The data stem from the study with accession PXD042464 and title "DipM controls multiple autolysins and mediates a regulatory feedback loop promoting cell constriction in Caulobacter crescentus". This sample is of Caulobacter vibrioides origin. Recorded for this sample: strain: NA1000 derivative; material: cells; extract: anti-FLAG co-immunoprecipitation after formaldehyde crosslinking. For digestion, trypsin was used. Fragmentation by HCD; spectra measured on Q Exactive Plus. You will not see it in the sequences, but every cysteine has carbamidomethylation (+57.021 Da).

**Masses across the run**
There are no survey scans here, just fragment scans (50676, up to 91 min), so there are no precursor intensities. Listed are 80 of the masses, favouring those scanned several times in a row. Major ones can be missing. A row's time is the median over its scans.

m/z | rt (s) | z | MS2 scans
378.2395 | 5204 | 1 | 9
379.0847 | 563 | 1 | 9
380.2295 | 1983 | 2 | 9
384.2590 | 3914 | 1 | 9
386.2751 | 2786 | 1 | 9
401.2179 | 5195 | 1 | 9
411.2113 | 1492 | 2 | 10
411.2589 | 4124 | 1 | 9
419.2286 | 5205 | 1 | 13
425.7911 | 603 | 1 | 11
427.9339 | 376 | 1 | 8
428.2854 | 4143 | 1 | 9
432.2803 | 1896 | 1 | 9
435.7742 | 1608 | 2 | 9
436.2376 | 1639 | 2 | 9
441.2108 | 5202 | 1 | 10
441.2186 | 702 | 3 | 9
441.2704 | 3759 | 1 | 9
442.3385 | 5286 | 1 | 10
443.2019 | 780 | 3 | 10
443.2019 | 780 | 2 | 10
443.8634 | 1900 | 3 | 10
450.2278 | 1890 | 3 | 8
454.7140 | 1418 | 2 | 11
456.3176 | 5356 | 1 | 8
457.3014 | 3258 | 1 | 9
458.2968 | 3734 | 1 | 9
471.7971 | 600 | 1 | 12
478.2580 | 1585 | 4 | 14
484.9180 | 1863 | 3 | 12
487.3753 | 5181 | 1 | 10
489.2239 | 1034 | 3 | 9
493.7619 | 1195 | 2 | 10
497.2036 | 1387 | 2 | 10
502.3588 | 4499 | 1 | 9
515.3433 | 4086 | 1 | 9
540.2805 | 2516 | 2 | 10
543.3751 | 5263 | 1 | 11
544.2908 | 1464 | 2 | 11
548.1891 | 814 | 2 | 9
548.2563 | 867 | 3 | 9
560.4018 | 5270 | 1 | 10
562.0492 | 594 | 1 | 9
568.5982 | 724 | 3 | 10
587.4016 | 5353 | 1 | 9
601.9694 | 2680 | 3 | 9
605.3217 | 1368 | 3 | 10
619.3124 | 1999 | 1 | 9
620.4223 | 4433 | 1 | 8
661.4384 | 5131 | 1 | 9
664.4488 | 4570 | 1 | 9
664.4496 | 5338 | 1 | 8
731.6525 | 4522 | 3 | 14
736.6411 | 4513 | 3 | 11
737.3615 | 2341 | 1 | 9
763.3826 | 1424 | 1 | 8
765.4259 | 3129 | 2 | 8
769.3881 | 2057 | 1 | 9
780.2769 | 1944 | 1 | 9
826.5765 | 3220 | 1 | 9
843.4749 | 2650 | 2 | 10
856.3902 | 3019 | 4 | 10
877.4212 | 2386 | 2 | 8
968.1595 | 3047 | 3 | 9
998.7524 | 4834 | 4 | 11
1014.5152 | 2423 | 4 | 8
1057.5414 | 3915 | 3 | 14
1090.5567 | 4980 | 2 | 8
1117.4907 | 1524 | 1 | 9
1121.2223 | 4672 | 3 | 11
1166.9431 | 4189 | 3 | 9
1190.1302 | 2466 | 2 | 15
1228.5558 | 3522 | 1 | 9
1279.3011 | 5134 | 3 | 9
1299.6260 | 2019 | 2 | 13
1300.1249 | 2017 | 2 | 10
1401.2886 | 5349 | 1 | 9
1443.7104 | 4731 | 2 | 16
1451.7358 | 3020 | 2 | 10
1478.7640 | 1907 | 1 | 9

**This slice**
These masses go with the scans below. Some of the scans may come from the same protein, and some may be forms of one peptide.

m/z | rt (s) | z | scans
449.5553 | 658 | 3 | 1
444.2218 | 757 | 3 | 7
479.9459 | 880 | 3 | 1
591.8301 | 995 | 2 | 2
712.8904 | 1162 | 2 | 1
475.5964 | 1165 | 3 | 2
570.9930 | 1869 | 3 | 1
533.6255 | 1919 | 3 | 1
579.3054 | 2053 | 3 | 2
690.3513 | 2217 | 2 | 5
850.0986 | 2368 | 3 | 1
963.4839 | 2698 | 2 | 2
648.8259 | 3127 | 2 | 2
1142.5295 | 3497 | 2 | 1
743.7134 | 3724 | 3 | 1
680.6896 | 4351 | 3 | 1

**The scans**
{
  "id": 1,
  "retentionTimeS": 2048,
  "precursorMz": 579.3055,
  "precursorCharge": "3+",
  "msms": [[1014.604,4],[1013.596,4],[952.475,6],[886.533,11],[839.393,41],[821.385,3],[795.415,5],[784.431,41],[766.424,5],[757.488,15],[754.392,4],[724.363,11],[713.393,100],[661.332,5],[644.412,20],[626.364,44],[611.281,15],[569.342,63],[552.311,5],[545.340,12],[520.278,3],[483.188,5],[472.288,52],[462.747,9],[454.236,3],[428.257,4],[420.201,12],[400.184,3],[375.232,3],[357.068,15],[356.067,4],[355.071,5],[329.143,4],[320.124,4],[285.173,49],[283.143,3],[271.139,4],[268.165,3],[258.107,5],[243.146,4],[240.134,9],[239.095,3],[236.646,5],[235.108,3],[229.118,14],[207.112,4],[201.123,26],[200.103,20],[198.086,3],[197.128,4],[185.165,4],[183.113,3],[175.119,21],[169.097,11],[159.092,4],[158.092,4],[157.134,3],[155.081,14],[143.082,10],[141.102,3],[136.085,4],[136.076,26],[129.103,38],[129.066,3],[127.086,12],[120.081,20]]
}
Assignment: VEKYFGDIASGPPVTR, probability 99%
Peak labels:
713.393	y(7)
569.342	y(5)
472.288	y(4)
285.173	y(5)++
626.364	y(6)
784.431	y(8)
839.393	b(7)
201.123	a(2)
136.076	imm Y
175.119	y(1)
120.081	imm F
229.118	b(2)
155.081	internal-GP
420.201	b(7)++
127.086	internal-GP-CO
724.363	b(6)
952.475	b(8)
766.424	y(8)-H2O
236.646	y(4)++
483.188	internal-YFGD
552.311	y(5)-NH3
158.092	y(1)-NH3
320.124	internal-FGD
754.392	y(14)++
197.128	internal-PV
821.385	b(7)-H2O
375.232	y(3)
520.278	b(4)
Looks chimeric with: AAGAEIVTVAVR (2+, m/z 578.84): b(2) 143.082, b(3) 200.103, b(4) 271.139, b(5) 400.184, y(5) 545.340, y(6) 644.412, y(7) 757.488, y(8) 886.533

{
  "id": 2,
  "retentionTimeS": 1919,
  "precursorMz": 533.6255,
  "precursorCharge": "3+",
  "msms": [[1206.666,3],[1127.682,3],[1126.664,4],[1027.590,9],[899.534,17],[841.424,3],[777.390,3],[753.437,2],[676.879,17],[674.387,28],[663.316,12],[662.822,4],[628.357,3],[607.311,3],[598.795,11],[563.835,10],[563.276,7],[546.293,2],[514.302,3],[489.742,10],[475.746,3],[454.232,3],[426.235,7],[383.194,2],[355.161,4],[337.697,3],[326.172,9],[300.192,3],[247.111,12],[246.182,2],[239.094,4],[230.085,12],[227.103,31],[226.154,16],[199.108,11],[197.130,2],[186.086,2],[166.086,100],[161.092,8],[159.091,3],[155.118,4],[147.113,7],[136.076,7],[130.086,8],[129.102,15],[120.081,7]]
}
Assignment: VM[+15.9949]PEVGAPKPPSFVK, probability 99%
Peak labels:
674.387	y(6)
676.879	y(13)++
899.534	y(8)
129.102	y(1)-H2O
247.111	b(2)
563.835	y(11)++
326.172	internal-PEV
1027.590	y(10)
130.086	y(1)-NH3
147.113	y(1)
120.081	imm F
1126.664	y(11)
337.697	y(6)++
628.357	y(12)++
454.232	internal-PEVGA
514.302	y(10)++
383.194	internal-PEVG
246.182	y(2)
197.130	y(3)++

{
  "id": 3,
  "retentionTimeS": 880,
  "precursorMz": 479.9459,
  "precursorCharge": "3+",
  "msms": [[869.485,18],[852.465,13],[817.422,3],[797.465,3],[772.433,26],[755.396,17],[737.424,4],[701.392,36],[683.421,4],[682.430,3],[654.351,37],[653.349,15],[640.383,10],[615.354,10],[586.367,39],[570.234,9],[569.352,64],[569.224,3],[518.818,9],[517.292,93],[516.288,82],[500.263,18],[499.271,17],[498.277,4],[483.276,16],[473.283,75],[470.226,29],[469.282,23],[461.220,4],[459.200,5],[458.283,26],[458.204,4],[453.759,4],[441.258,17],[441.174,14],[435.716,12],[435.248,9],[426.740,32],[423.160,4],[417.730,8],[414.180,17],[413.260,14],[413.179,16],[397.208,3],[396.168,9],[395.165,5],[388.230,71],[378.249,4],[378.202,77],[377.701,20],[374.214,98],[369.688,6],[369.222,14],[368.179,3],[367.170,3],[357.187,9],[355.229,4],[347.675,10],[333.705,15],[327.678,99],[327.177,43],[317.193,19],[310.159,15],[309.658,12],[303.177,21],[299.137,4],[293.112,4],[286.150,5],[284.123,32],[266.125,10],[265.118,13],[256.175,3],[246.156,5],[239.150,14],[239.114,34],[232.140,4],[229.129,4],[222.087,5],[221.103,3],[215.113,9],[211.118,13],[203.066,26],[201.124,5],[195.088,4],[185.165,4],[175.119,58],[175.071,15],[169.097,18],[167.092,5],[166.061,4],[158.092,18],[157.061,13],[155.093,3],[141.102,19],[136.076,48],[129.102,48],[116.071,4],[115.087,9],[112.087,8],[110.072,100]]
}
Assignment: VRNAKPADLVAAGR, probability 99%
Peak labels:
374.214	y(4)
378.202	y(8)-NH3++
473.283	y(5)
569.352	b(5)
175.119	y(1)
586.367	y(6)
701.392	y(7)
426.740	b(8)++
284.123	internal-PAD
772.433	y(8)
303.177	y(3)
869.485	y(9)
158.092	y(1)-NH3
441.258	b(4)
755.396	y(8)-NH3
483.276	b(9)++
333.705	b(6)++
239.150	b(2)-NH3
369.222	b(7)++
413.260	a(4)
852.465	b(8)
435.248	y(9)++
215.113	y(2)-NH3
357.187	y(4)-NH3
417.730	b(8)-H2O++
112.087	imm R-NH3
286.150	y(3)-NH3
232.140	y(2)
397.208	internal-PADL
256.175	b(2)

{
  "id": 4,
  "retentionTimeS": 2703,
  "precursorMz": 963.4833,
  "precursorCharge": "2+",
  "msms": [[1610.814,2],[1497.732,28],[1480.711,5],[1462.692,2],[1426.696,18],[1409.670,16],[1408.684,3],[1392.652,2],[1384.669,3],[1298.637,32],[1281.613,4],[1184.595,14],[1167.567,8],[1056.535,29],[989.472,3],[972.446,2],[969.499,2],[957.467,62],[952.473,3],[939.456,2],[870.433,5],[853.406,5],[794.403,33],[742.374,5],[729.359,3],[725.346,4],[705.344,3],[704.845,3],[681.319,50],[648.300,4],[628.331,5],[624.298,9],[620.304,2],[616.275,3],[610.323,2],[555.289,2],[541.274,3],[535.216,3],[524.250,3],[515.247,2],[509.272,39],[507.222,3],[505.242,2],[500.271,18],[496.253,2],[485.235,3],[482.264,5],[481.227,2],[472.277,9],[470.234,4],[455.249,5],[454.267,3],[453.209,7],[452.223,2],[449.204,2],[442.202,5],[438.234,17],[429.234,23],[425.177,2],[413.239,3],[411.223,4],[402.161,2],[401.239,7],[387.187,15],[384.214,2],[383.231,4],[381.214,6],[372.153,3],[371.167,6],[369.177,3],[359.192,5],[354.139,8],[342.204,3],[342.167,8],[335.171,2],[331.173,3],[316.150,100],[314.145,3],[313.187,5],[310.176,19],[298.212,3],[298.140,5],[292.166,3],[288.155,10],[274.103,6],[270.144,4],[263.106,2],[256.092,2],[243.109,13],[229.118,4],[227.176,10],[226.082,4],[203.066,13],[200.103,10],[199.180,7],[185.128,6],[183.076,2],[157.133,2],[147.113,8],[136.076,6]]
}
Assignment: SDLLAQNQVYLGDAGAYK, probability 99%
Peak labels:
316.150	b(3)
957.467	y(9)
681.319	y(7)
509.272	y(5)
794.403	y(8)
1298.637	y(12)
1056.535	y(10)
1497.732	y(14)
429.234	b(4)
310.176	y(2)
500.271	b(5)
1426.696	y(13)
438.234	y(4)
1409.670	y(13)-NH3
1184.595	y(11)
203.066	b(2)
243.109	internal-QN
288.155	a(3)
200.103	internal-AQ
227.176	internal-LL
624.298	y(6)
472.277	a(5)
147.113	y(1)
1167.567	y(11)-NH3
401.239	a(4)
199.180	internal-LL-CO
136.076	imm Y
381.214	y(3)
185.128	internal-LA
371.167	internal-QNQ
870.433	b(8)
482.264	b(5)-H2O
628.331	b(6)
1480.711	y(14)-NH3
442.202	internal-AQNQ
853.406	b(8)-NH3
313.187	internal-LAQ
298.140	b(3)-H2O
742.374	b(7)
229.118	internal-DL
1281.613	y(12)-NH3
725.346	b(7)-NH3
411.223	b(4)-H2O
470.234	y(9)-H2O++
314.145	internal-AQN
1408.684	y(13)-H2O
952.473	b(9)-NH3
413.239	internal-DLLA
298.212	internal-LLA
292.166	y(2)-H2O
342.204	internal-DLL
705.344	y(13)-NH3++
704.845	y(13)-H2O++
969.499	b(9)
505.242	internal-NQVY
157.133	internal-LA-CO
1610.814	y(15)
449.204	internal-YLGD
610.323	b(6)-H2O
939.456	y(9)-H2O

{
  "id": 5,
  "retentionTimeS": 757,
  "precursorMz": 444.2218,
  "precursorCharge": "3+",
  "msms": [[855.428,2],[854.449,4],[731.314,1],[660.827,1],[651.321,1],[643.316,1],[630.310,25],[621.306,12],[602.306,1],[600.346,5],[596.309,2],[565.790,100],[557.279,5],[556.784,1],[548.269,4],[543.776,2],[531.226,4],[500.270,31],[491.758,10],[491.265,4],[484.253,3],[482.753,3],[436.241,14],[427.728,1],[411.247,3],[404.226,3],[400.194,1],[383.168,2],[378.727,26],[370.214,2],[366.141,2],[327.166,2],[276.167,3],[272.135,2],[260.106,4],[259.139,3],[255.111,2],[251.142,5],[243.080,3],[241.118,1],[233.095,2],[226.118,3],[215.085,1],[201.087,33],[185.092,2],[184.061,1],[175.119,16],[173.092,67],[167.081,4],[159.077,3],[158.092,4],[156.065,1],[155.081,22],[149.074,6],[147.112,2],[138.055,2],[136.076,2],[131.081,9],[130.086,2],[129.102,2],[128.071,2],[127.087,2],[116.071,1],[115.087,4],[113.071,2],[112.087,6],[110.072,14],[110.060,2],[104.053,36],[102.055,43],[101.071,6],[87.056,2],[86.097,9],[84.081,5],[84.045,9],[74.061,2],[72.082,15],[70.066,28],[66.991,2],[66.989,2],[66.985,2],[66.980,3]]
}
Assignment: AEMQDRVPQTR, probability 99%
Peak labels:
565.790	y(9)++
173.092	a(2)
102.055	imm E
104.053	imm M
201.087	b(2)
500.270	y(8)++
70.066	imm P
378.727	y(6)++
630.310	y(10)++
175.119	y(1)
72.082	imm V
436.241	y(7)++
621.306	y(10)-H2O++
491.758	y(8)-NH3++
84.045	imm E-H2O
101.071	imm Q
112.087	imm R-NH3
557.279	y(9)-NH3++
251.142	y(4)++
600.346	y(5)
854.449	y(7)-NH3
158.092	y(1)-NH3
491.265	y(8)-H2O++
260.106	internal-MQ
404.226	y(3)
484.253	y(4)-NH3
259.139	y(2)-NH3
226.118	internal-PQ
276.167	y(2)
272.135	internal-DR
74.061	imm T
370.214	y(6)-NH3++
327.166	internal-PQT
731.314	b(6)
400.194	internal-QDR
556.784	y(9)-H2O++
427.728	y(7)-NH3++

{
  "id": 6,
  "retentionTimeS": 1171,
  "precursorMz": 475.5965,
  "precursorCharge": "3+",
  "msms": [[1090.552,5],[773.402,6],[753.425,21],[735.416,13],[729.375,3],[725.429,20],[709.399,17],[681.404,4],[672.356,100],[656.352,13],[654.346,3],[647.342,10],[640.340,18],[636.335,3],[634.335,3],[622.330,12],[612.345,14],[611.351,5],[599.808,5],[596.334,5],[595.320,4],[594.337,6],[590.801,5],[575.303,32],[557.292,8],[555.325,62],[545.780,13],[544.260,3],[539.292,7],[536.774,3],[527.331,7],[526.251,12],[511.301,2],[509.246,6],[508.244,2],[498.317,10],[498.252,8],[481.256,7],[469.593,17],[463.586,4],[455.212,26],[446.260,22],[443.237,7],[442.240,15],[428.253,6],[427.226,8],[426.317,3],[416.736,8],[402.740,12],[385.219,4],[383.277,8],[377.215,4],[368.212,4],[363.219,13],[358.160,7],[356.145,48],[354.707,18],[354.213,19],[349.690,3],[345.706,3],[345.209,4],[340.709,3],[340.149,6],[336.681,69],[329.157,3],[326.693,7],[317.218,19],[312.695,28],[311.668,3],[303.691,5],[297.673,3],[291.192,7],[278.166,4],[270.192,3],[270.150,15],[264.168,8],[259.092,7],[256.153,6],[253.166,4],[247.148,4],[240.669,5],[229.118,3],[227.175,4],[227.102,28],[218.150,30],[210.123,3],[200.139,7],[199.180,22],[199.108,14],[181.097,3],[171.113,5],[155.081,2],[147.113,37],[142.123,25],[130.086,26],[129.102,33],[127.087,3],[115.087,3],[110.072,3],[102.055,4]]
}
Assignment: LLRDGPTPEEVAK, probability 99%
Peak labels:
672.356	y(6)
336.681	y(6)++
555.325	b(5)
356.145	internal-PEE
147.113	y(1)
129.102	y(1)-H2O
575.303	y(5)
218.150	y(2)
227.102	internal-PE
130.086	y(1)-NH3
455.212	internal-PEEV
199.180	a(2)
446.260	y(4)
753.425	b(7)
725.429	a(7)
317.218	y(3)
469.593	parent-H2O+++
442.240	internal-LRDG
199.108	internal-PT
545.780	b(10)-H2O++
735.416	b(7)-H2O
656.352	y(12)++
526.251	internal-PEEVA
647.342	y(12)-H2O++
383.277	b(3)
557.292	y(5)-H2O
416.736	b(8)-H2O++
481.256	b(9)-H2O++
326.693	b(6)++
259.092	internal-EE
527.331	a(5)
200.139	y(2)-H2O
358.160	internal-EEV
773.402	y(7)
428.253	y(4)-H2O
340.149	internal-EEV-H2O
171.113	internal-VA
590.801	y(11)-H2O++
599.808	y(11)++
1090.552	b(10)-H2O
377.215	b(7)++
368.212	b(7)-H2O++
278.166	b(5)++
227.175	b(2)
385.219	internal-LRD
102.055	imm E
329.157	internal-RDG
127.087	internal-GP-CO
181.097	internal-PT-H2O
654.346	y(6)-H2O
229.118	internal-EV
270.192	internal-LR
155.081	internal-GP

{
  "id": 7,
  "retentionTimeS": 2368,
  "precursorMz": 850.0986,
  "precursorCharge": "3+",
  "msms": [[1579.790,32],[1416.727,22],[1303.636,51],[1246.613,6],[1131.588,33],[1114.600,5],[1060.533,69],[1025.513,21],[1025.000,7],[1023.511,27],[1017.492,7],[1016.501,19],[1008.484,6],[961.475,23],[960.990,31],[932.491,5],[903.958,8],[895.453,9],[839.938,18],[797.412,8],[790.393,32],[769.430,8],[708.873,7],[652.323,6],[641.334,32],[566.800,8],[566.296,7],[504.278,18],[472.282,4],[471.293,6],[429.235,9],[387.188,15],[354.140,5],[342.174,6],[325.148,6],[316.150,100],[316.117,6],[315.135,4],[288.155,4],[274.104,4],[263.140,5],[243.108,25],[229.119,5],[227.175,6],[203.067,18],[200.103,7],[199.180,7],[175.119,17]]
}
Compared with scan 4, the neutral mass is about 622.32 Da heavier. The peaks in common include scan 4's b(2), b(3) and b(4). Shifted by that mass: that scan's y(1) to 769.430 (y(6) here), y(2) to 932.491 (y(7) here), y(4) to 1060.533 (y(9) here), y(5) to 1131.588 (y(10) here), y(6) to 1246.613 (y(11) here).
Assignment: SDLLAQNQVYLGDAGAYKHSLER, probability 99%
Peak labels:
316.150	b(3)
1060.533	y(9)
1303.636	y(12)
1131.588	y(10)
790.393	y(14)++
641.334	y(5)
1579.790	y(14)
960.990	y(17)++
243.108	internal-QN
1416.727	y(13)
1016.501	y(18)-NH3++
504.278	y(4)
839.938	y(15)++
203.067	b(2)
175.119	y(1)
429.235	b(4)
895.453	y(16)-NH3++
903.958	y(16)++
769.430	y(6)
566.800	y(10)++ M+1
566.296	y(10)++
199.180	internal-LL-CO
200.103	internal-AQ
708.873	y(13)++
1025.000	y(18)++
652.323	y(12)++
342.174	internal-NQV
227.175	internal-LL
1246.613	y(11)
263.140	internal-VY
932.491	y(7)
229.119	internal-DL
288.155	a(3)

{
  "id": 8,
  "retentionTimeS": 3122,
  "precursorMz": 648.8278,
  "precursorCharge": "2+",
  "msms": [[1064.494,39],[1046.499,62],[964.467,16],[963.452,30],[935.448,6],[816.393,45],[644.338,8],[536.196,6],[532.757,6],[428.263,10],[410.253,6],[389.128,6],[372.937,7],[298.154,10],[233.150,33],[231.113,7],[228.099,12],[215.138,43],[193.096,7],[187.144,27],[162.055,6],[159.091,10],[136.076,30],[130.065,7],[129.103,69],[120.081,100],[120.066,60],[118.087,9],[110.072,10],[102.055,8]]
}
Assignment: KWLTDGDFTLT, probability 99%
Peak labels:
120.081	imm F
1046.499	b(9)-H2O
120.066	y(1)
816.393	b(7)
215.138	y(2)-H2O
1064.494	b(9)
233.150	y(2)
963.452	b(8)
964.467	y(9)-H2O
298.154	b(2)-NH3
428.263	b(3)
159.091	imm W
644.338	b(5)
102.055	y(1)-H2O
389.128	internal-TDGD
410.253	b(3)-H2O
532.757	b(9)++

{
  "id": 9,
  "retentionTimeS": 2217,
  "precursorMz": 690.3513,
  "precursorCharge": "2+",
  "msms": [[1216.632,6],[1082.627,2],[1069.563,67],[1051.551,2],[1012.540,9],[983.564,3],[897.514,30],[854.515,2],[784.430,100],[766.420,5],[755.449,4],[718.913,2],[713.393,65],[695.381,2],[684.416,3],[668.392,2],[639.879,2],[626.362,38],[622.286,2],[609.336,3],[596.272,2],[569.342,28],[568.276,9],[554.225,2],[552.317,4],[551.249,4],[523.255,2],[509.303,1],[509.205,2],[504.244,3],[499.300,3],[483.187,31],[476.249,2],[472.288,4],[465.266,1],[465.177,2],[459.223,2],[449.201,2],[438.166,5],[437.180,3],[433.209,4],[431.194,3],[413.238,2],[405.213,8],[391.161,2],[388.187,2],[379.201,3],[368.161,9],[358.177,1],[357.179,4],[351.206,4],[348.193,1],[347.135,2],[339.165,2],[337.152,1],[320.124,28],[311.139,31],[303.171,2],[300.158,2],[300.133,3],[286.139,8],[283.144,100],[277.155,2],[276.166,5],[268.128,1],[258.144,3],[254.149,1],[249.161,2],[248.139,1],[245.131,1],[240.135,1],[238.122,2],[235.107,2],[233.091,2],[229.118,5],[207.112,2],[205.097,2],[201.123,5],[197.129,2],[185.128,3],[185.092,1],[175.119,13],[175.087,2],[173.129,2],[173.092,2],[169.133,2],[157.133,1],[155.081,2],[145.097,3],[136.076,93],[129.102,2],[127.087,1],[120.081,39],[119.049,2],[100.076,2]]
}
Against scan 1, this peptide measures about 356.21 Da lighter. The peaks in common include scan 1's y(1), y(4), y(5), y(6), y(7) and y(8). Shifted by that mass: scan 1's b(6) to 368.161 (b(3) here), b(7) to 483.187 (b(4) here), b(8) to 596.272 (b(5) here).
Assignment: YFGDIASGPPVTR, probability 99%
Peak labels:
283.144	a(2)
784.430	y(8)
136.076	imm Y
1069.563	y(11)
713.393	y(7)
120.081	imm F
626.362	y(6)
483.187	b(4)
311.139	b(2)
897.514	y(9)
320.124	internal-FGD
569.342	y(5)
175.119	y(1)
368.161	b(3)
1012.540	y(10)
568.276	a(5)
286.139	internal-GDI
1216.632	y(12)
201.123	internal-VT
276.166	y(2)
766.420	y(8)-H2O
229.118	internal-DI
552.317	y(5)-NH3
472.288	y(4)
433.209	internal-FGDI
357.179	internal-GDIA
609.336	y(6)-NH3
185.128	internal-IA
596.272	b(5)
1051.551	y(11)-H2O
300.158	internal-DIA
169.133	internal-PV-CO
205.097	internal-FG
465.177	b(4)-H2O
339.165	internal-SGPP
695.381	y(7)-H2O
173.129	internal-VT-CO
155.081	internal-GP
197.129	internal-PV
348.193	y(7)-H2O++
127.087	internal-GP-CO
157.133	internal-IA-CO

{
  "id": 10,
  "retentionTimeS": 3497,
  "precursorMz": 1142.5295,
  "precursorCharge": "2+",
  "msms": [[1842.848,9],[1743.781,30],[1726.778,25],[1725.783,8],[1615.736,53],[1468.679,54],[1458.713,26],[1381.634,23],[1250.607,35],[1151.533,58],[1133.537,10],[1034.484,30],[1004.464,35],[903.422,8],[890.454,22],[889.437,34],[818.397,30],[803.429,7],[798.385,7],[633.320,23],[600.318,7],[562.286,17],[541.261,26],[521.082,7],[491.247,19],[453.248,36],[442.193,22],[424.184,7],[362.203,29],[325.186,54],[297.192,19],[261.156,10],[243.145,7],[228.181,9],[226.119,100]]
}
Assignment: DTPQVQFSMVFDAGQAAETGGK, probability 99%
Peak labels:
226.119	internal-PQ
1151.533	y(12)
1468.679	y(15)
325.186	internal-PQV
1615.736	y(16)
453.248	internal-PQVQ
1250.607	y(13)
1004.464	y(11)
889.437	y(10)
1034.484	y(20)++
818.397	y(9)
1743.781	y(17)
362.203	y(4)
541.261	b(5)
1726.778	y(17)-NH3
1381.634	y(14)
633.320	y(7)
442.193	b(4)
491.247	y(5)
562.286	y(6)
261.156	y(3)
1133.537	b(10)
1842.848	y(18)
903.422	b(8)
1725.783	y(17)-H2O
424.184	b(4)-H2O
243.145	y(3)-H2O
798.385	b(7)-H2O
600.318	internal-PQVQF

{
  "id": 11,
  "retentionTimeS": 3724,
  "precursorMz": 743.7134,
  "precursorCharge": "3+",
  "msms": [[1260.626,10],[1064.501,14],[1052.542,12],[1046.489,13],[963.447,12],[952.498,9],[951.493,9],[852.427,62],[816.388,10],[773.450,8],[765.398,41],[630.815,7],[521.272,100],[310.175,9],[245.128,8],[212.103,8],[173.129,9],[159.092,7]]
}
Compared with scan 8, the neutral mass is about 932.48 Da heavier. Shared peaks include scan 8's b(7), b(8) and b(9). Shifted by that mass: that scan's y(1) to 1052.542 (y(9) here).
Assignment: KWLTDGDFTLTVSPFPNYK, probability 99%
Peak labels:
521.272	y(4)
852.427	y(7)
765.398	y(6)
1064.501	b(9)
1046.489	b(9)-H2O
1052.542	y(9)
963.447	b(8)
816.388	b(7)
1260.626	b(11)-H2O
310.175	y(2)
952.498	y(8) M+1
951.493	y(8)
212.103	internal-PN
245.128	internal-PF
630.815	b(11)-H2O++
159.092	imm W

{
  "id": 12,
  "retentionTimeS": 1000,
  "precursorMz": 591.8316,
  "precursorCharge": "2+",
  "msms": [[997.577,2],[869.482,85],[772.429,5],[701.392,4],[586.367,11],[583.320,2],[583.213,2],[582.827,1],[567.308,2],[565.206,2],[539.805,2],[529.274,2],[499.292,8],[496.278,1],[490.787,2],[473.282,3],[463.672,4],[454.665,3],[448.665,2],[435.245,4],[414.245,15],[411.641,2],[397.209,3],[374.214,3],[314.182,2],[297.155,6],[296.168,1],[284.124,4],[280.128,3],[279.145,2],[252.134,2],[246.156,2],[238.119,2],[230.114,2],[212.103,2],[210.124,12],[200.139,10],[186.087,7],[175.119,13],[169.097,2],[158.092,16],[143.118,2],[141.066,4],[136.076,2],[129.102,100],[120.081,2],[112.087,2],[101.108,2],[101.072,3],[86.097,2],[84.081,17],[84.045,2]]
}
Against scan 3, the neutral mass is about 255.17 Da lighter. Shared peaks include that scan's y(1), y(4), y(5), y(6), y(7), y(8), y(9) and y(9)++. Shifted by that mass: that scan's b(4) to 186.087 (b(2) here), b(5) to 314.182 (b(3) here).
Assignment: NAKPADLVAAGR, probability 99%
Peak labels:
869.482	y(9)
84.081	imm K-NH3
158.092	a(2)
175.119	y(1)
586.367	y(6)
200.139	internal-AK
499.292	y(10)++
186.087	b(2)
297.155	b(3)-NH3
772.429	y(8)
435.245	y(9)++
701.392	y(7)
284.124	internal-PAD
397.209	internal-PADL
374.214	y(4)
473.282	y(5)
112.087	imm R-NH3
997.577	y(10)
314.182	b(3)
101.108	imm K
86.097	imm L/I
583.320	parent-NH3++
169.097	internal-PA
496.278	internal-PADLV
582.827	parent-H2O++
296.168	b(3)-H2O

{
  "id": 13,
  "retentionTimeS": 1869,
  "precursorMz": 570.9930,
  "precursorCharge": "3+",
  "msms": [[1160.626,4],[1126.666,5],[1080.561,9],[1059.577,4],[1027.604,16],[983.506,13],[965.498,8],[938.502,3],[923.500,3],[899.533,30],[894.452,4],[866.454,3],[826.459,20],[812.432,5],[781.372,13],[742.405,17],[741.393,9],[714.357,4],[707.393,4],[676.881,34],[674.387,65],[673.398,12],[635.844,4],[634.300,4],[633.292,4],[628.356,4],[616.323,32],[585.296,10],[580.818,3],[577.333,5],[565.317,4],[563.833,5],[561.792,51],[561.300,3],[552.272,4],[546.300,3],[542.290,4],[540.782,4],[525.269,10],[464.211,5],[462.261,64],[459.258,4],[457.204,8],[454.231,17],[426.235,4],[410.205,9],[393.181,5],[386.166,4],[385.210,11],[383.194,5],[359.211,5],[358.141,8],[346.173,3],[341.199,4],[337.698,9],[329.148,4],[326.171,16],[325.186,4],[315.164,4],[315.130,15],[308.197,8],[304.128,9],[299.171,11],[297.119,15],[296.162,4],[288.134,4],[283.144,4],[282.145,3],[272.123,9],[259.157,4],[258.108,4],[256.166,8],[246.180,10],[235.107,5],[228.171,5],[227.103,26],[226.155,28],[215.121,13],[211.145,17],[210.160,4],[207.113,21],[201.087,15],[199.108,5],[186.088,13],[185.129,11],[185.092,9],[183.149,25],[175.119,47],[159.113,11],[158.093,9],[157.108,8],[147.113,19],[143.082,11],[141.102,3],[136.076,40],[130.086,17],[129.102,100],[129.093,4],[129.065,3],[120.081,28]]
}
Relative to scan 2, the neutral mass is about 112.10 Da heavier. The peaks in common include scan 2's y(6), y(6)++, y(8), y(10), y(11), y(11)++, y(12)++ and y(13)++. Shifted by that mass: that scan's b(2) to 359.211 (b(3) here).
Assignment: KVMPEVGAPKPPSFVK, probability 99%
Peak labels:
129.102	y(1)-H2O
674.387	y(6)
676.881	y(13)++
899.533	y(8)
120.081	imm F
147.113	y(1)
211.145	b(2)-NH3
742.405	y(14)++
130.086	y(1)-NH3
454.231	internal-PEVGA
326.171	internal-PEV
1027.604	y(10)
246.180	y(2)
337.698	y(6)++
741.393	b(7)
358.141	internal-MPE
228.171	b(2)
383.194	internal-PEVG
1126.666	y(11)
359.211	b(3)
812.432	b(8)
563.833	y(11)++
577.333	y(5)
341.199	b(3)-H2O
210.160	b(2)-H2O
565.317	parent-NH3+++
628.356	y(12)++
325.186	internal-VGAP
282.145	internal-PPS

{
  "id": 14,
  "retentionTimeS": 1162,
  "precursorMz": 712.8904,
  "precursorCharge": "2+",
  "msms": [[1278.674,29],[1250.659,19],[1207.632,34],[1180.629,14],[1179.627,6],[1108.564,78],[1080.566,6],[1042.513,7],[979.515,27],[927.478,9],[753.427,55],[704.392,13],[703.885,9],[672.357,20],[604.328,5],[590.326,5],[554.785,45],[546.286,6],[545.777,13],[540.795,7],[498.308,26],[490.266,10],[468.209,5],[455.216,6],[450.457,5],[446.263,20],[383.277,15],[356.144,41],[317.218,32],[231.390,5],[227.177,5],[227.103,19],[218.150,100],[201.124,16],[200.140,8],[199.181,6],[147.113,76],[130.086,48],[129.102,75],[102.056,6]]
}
The same neutral mass as scan 6, at another charge and at about the same time. Shared peaks include scan 6's b(2), b(3), b(7), y(1), y(2), y(3), y(4) and y(6).
Assignment: LLRDGPTPEEVAK, probability 99%
Peak labels:
218.150	y(2)
1108.564	b(10)
147.113	y(1)
129.102	y(1)-H2O
753.427	b(7)
130.086	y(1)-NH3
554.785	b(10)++
356.144	internal-PEE
1207.632	b(11)
317.218	y(3)
1278.674	b(12)
979.515	b(9)
498.308	b(4)
446.263	y(4)
672.357	y(6)
227.103	internal-PE
201.124	y(2)-NH3
383.277	b(3)
545.777	b(10)-H2O++
704.392	parent-H2O++ M+1
490.266	b(9)++
703.885	parent-H2O++
927.478	y(9)
200.140	y(2)-H2O
1042.513	y(10)
199.181	a(2)
1080.566	a(10)
102.056	imm E
455.216	internal-PEEV
604.328	b(11)++
227.177	b(2)

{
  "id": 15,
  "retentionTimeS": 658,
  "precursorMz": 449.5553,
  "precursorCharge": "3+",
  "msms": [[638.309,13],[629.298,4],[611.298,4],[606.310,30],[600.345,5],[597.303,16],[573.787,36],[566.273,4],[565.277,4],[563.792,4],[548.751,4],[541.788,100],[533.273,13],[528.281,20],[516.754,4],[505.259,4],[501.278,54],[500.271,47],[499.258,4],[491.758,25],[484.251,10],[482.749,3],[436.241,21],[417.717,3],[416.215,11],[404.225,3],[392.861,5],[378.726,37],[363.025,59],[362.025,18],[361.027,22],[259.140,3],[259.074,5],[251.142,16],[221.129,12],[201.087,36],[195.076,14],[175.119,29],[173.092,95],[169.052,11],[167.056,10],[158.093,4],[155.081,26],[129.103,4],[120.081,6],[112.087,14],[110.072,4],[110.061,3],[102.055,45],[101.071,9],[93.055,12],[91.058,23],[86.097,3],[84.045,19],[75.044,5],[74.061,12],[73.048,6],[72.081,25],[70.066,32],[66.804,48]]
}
Against scan 5, this peptide measures about 16.00 Da heavier. Shared peaks include that scan's b(2), y(1), y(3), y(4)++, y(5), y(6)++, y(7)++ and y(8)++. Moved by the same mass, divided by the ion's charge: that scan's y(9)++ to 573.787, y(10)++ to 638.309.
Assignment: AEM[+15.9949]QDRVPQTR, probability 99%
Peak labels:
541.788	y(9)-CH4SO++
173.092	a(2)
501.278	y(4)
500.271	y(8)++
102.055	imm E
378.726	y(6)++
573.787	y(9)++
201.087	b(2)
70.066	imm P
606.310	y(10)-CH4SO++
175.119	y(1)
72.081	imm V
491.758	y(8)-NH3++
436.241	y(7)++
84.045	imm E-H2O
251.142	y(4)++
112.087	imm R-NH3
638.309	y(10)++
74.061	imm T
484.251	y(4)-NH3
101.071	imm Q
600.345	y(5)
565.277	y(9)-NH3++
629.298	y(10)-H2O++
158.093	y(1)-NH3
499.258	internal-QDRV
404.225	y(3)
259.140	y(2)-NH3

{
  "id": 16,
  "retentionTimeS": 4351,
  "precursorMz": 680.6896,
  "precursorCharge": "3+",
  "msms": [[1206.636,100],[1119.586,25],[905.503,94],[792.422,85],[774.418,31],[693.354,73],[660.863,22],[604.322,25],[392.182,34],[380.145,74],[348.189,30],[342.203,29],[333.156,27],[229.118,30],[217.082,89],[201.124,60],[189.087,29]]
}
Assignment: TDYLDLLSDVLVSDKTSR, probability 90%
Peak labels:
1206.636	y(11)
905.503	y(8)
217.082	b(2)
792.422	y(7)
380.145	b(3)
693.354	y(6)
201.124	internal-LS
392.182	internal-DYL
774.418	y(14)++
229.118	internal-LD
189.087	a(2)
342.203	internal-LDL

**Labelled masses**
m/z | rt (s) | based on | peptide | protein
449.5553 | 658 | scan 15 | AEM[+15.9949]QDRVPQTR | M16 family peptidase (A0A0H3CB39)
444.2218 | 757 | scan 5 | AEMQDRVPQTR | M16 family peptidase (A0A0H3CB39)
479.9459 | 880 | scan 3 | VRNAKPADLVAAGR | M16 family peptidase (A0A0H3CB39)
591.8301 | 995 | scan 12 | NAKPADLVAAGR | M16 family peptidase (A0A0H3CB39)
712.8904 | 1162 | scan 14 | LLRDGPTPEEVAK | M16 family peptidase (A0A0H3CB39)
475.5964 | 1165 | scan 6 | LLRDGPTPEEVAK | M16 family peptidase (A0A0H3CB39)
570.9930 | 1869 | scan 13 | KVMPEVGAPKPPSFVK | M16 family peptidase (A0A0H3CB39)
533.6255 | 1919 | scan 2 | VM[+15.9949]PEVGAPKPPSFVK | M16 family peptidase (A0A0H3CB39)
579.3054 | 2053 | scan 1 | VEKYFGDIASGPPVTR | M16 family peptidase (A0A0H3CB39)
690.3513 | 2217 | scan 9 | YFGDIASGPPVTR | M16 family peptidase (A0A0H3CB39)
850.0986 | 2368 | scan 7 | SDLLAQNQVYLGDAGAYKHSLER | M16 family peptidase (A0A0H3CB39)
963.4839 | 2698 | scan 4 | SDLLAQNQVYLGDAGAYK | M16 family peptidase (A0A0H3CB39)
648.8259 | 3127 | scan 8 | KWLTDGDFTLT | M16 family peptidase (A0A0H3CB39)
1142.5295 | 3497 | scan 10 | DTPQVQFSMVFDAGQAAETGGK | M16 family peptidase (A0A0H3CB39)
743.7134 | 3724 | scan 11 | KWLTDGDFTLTVSPFPNYK | M16 family peptidase (A0A0H3CB39)
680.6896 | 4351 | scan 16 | TDYLDLLSDVLVSDKTSR | M16 family peptidase (A0A0H3CB39)

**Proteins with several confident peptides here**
- Scans 1, 2, 3, 4, 5, 6, 7, 8, 9, 10, 11, 12, 13, 14, 15 and 16: 14 peptides of M16 family peptidase (CCNA_02661, A0A0H3CB39). These scans cover residues 263-278, 292-302, 317-334, 388-400, 423-478, 487-502 and 521-542 of its 935 residues.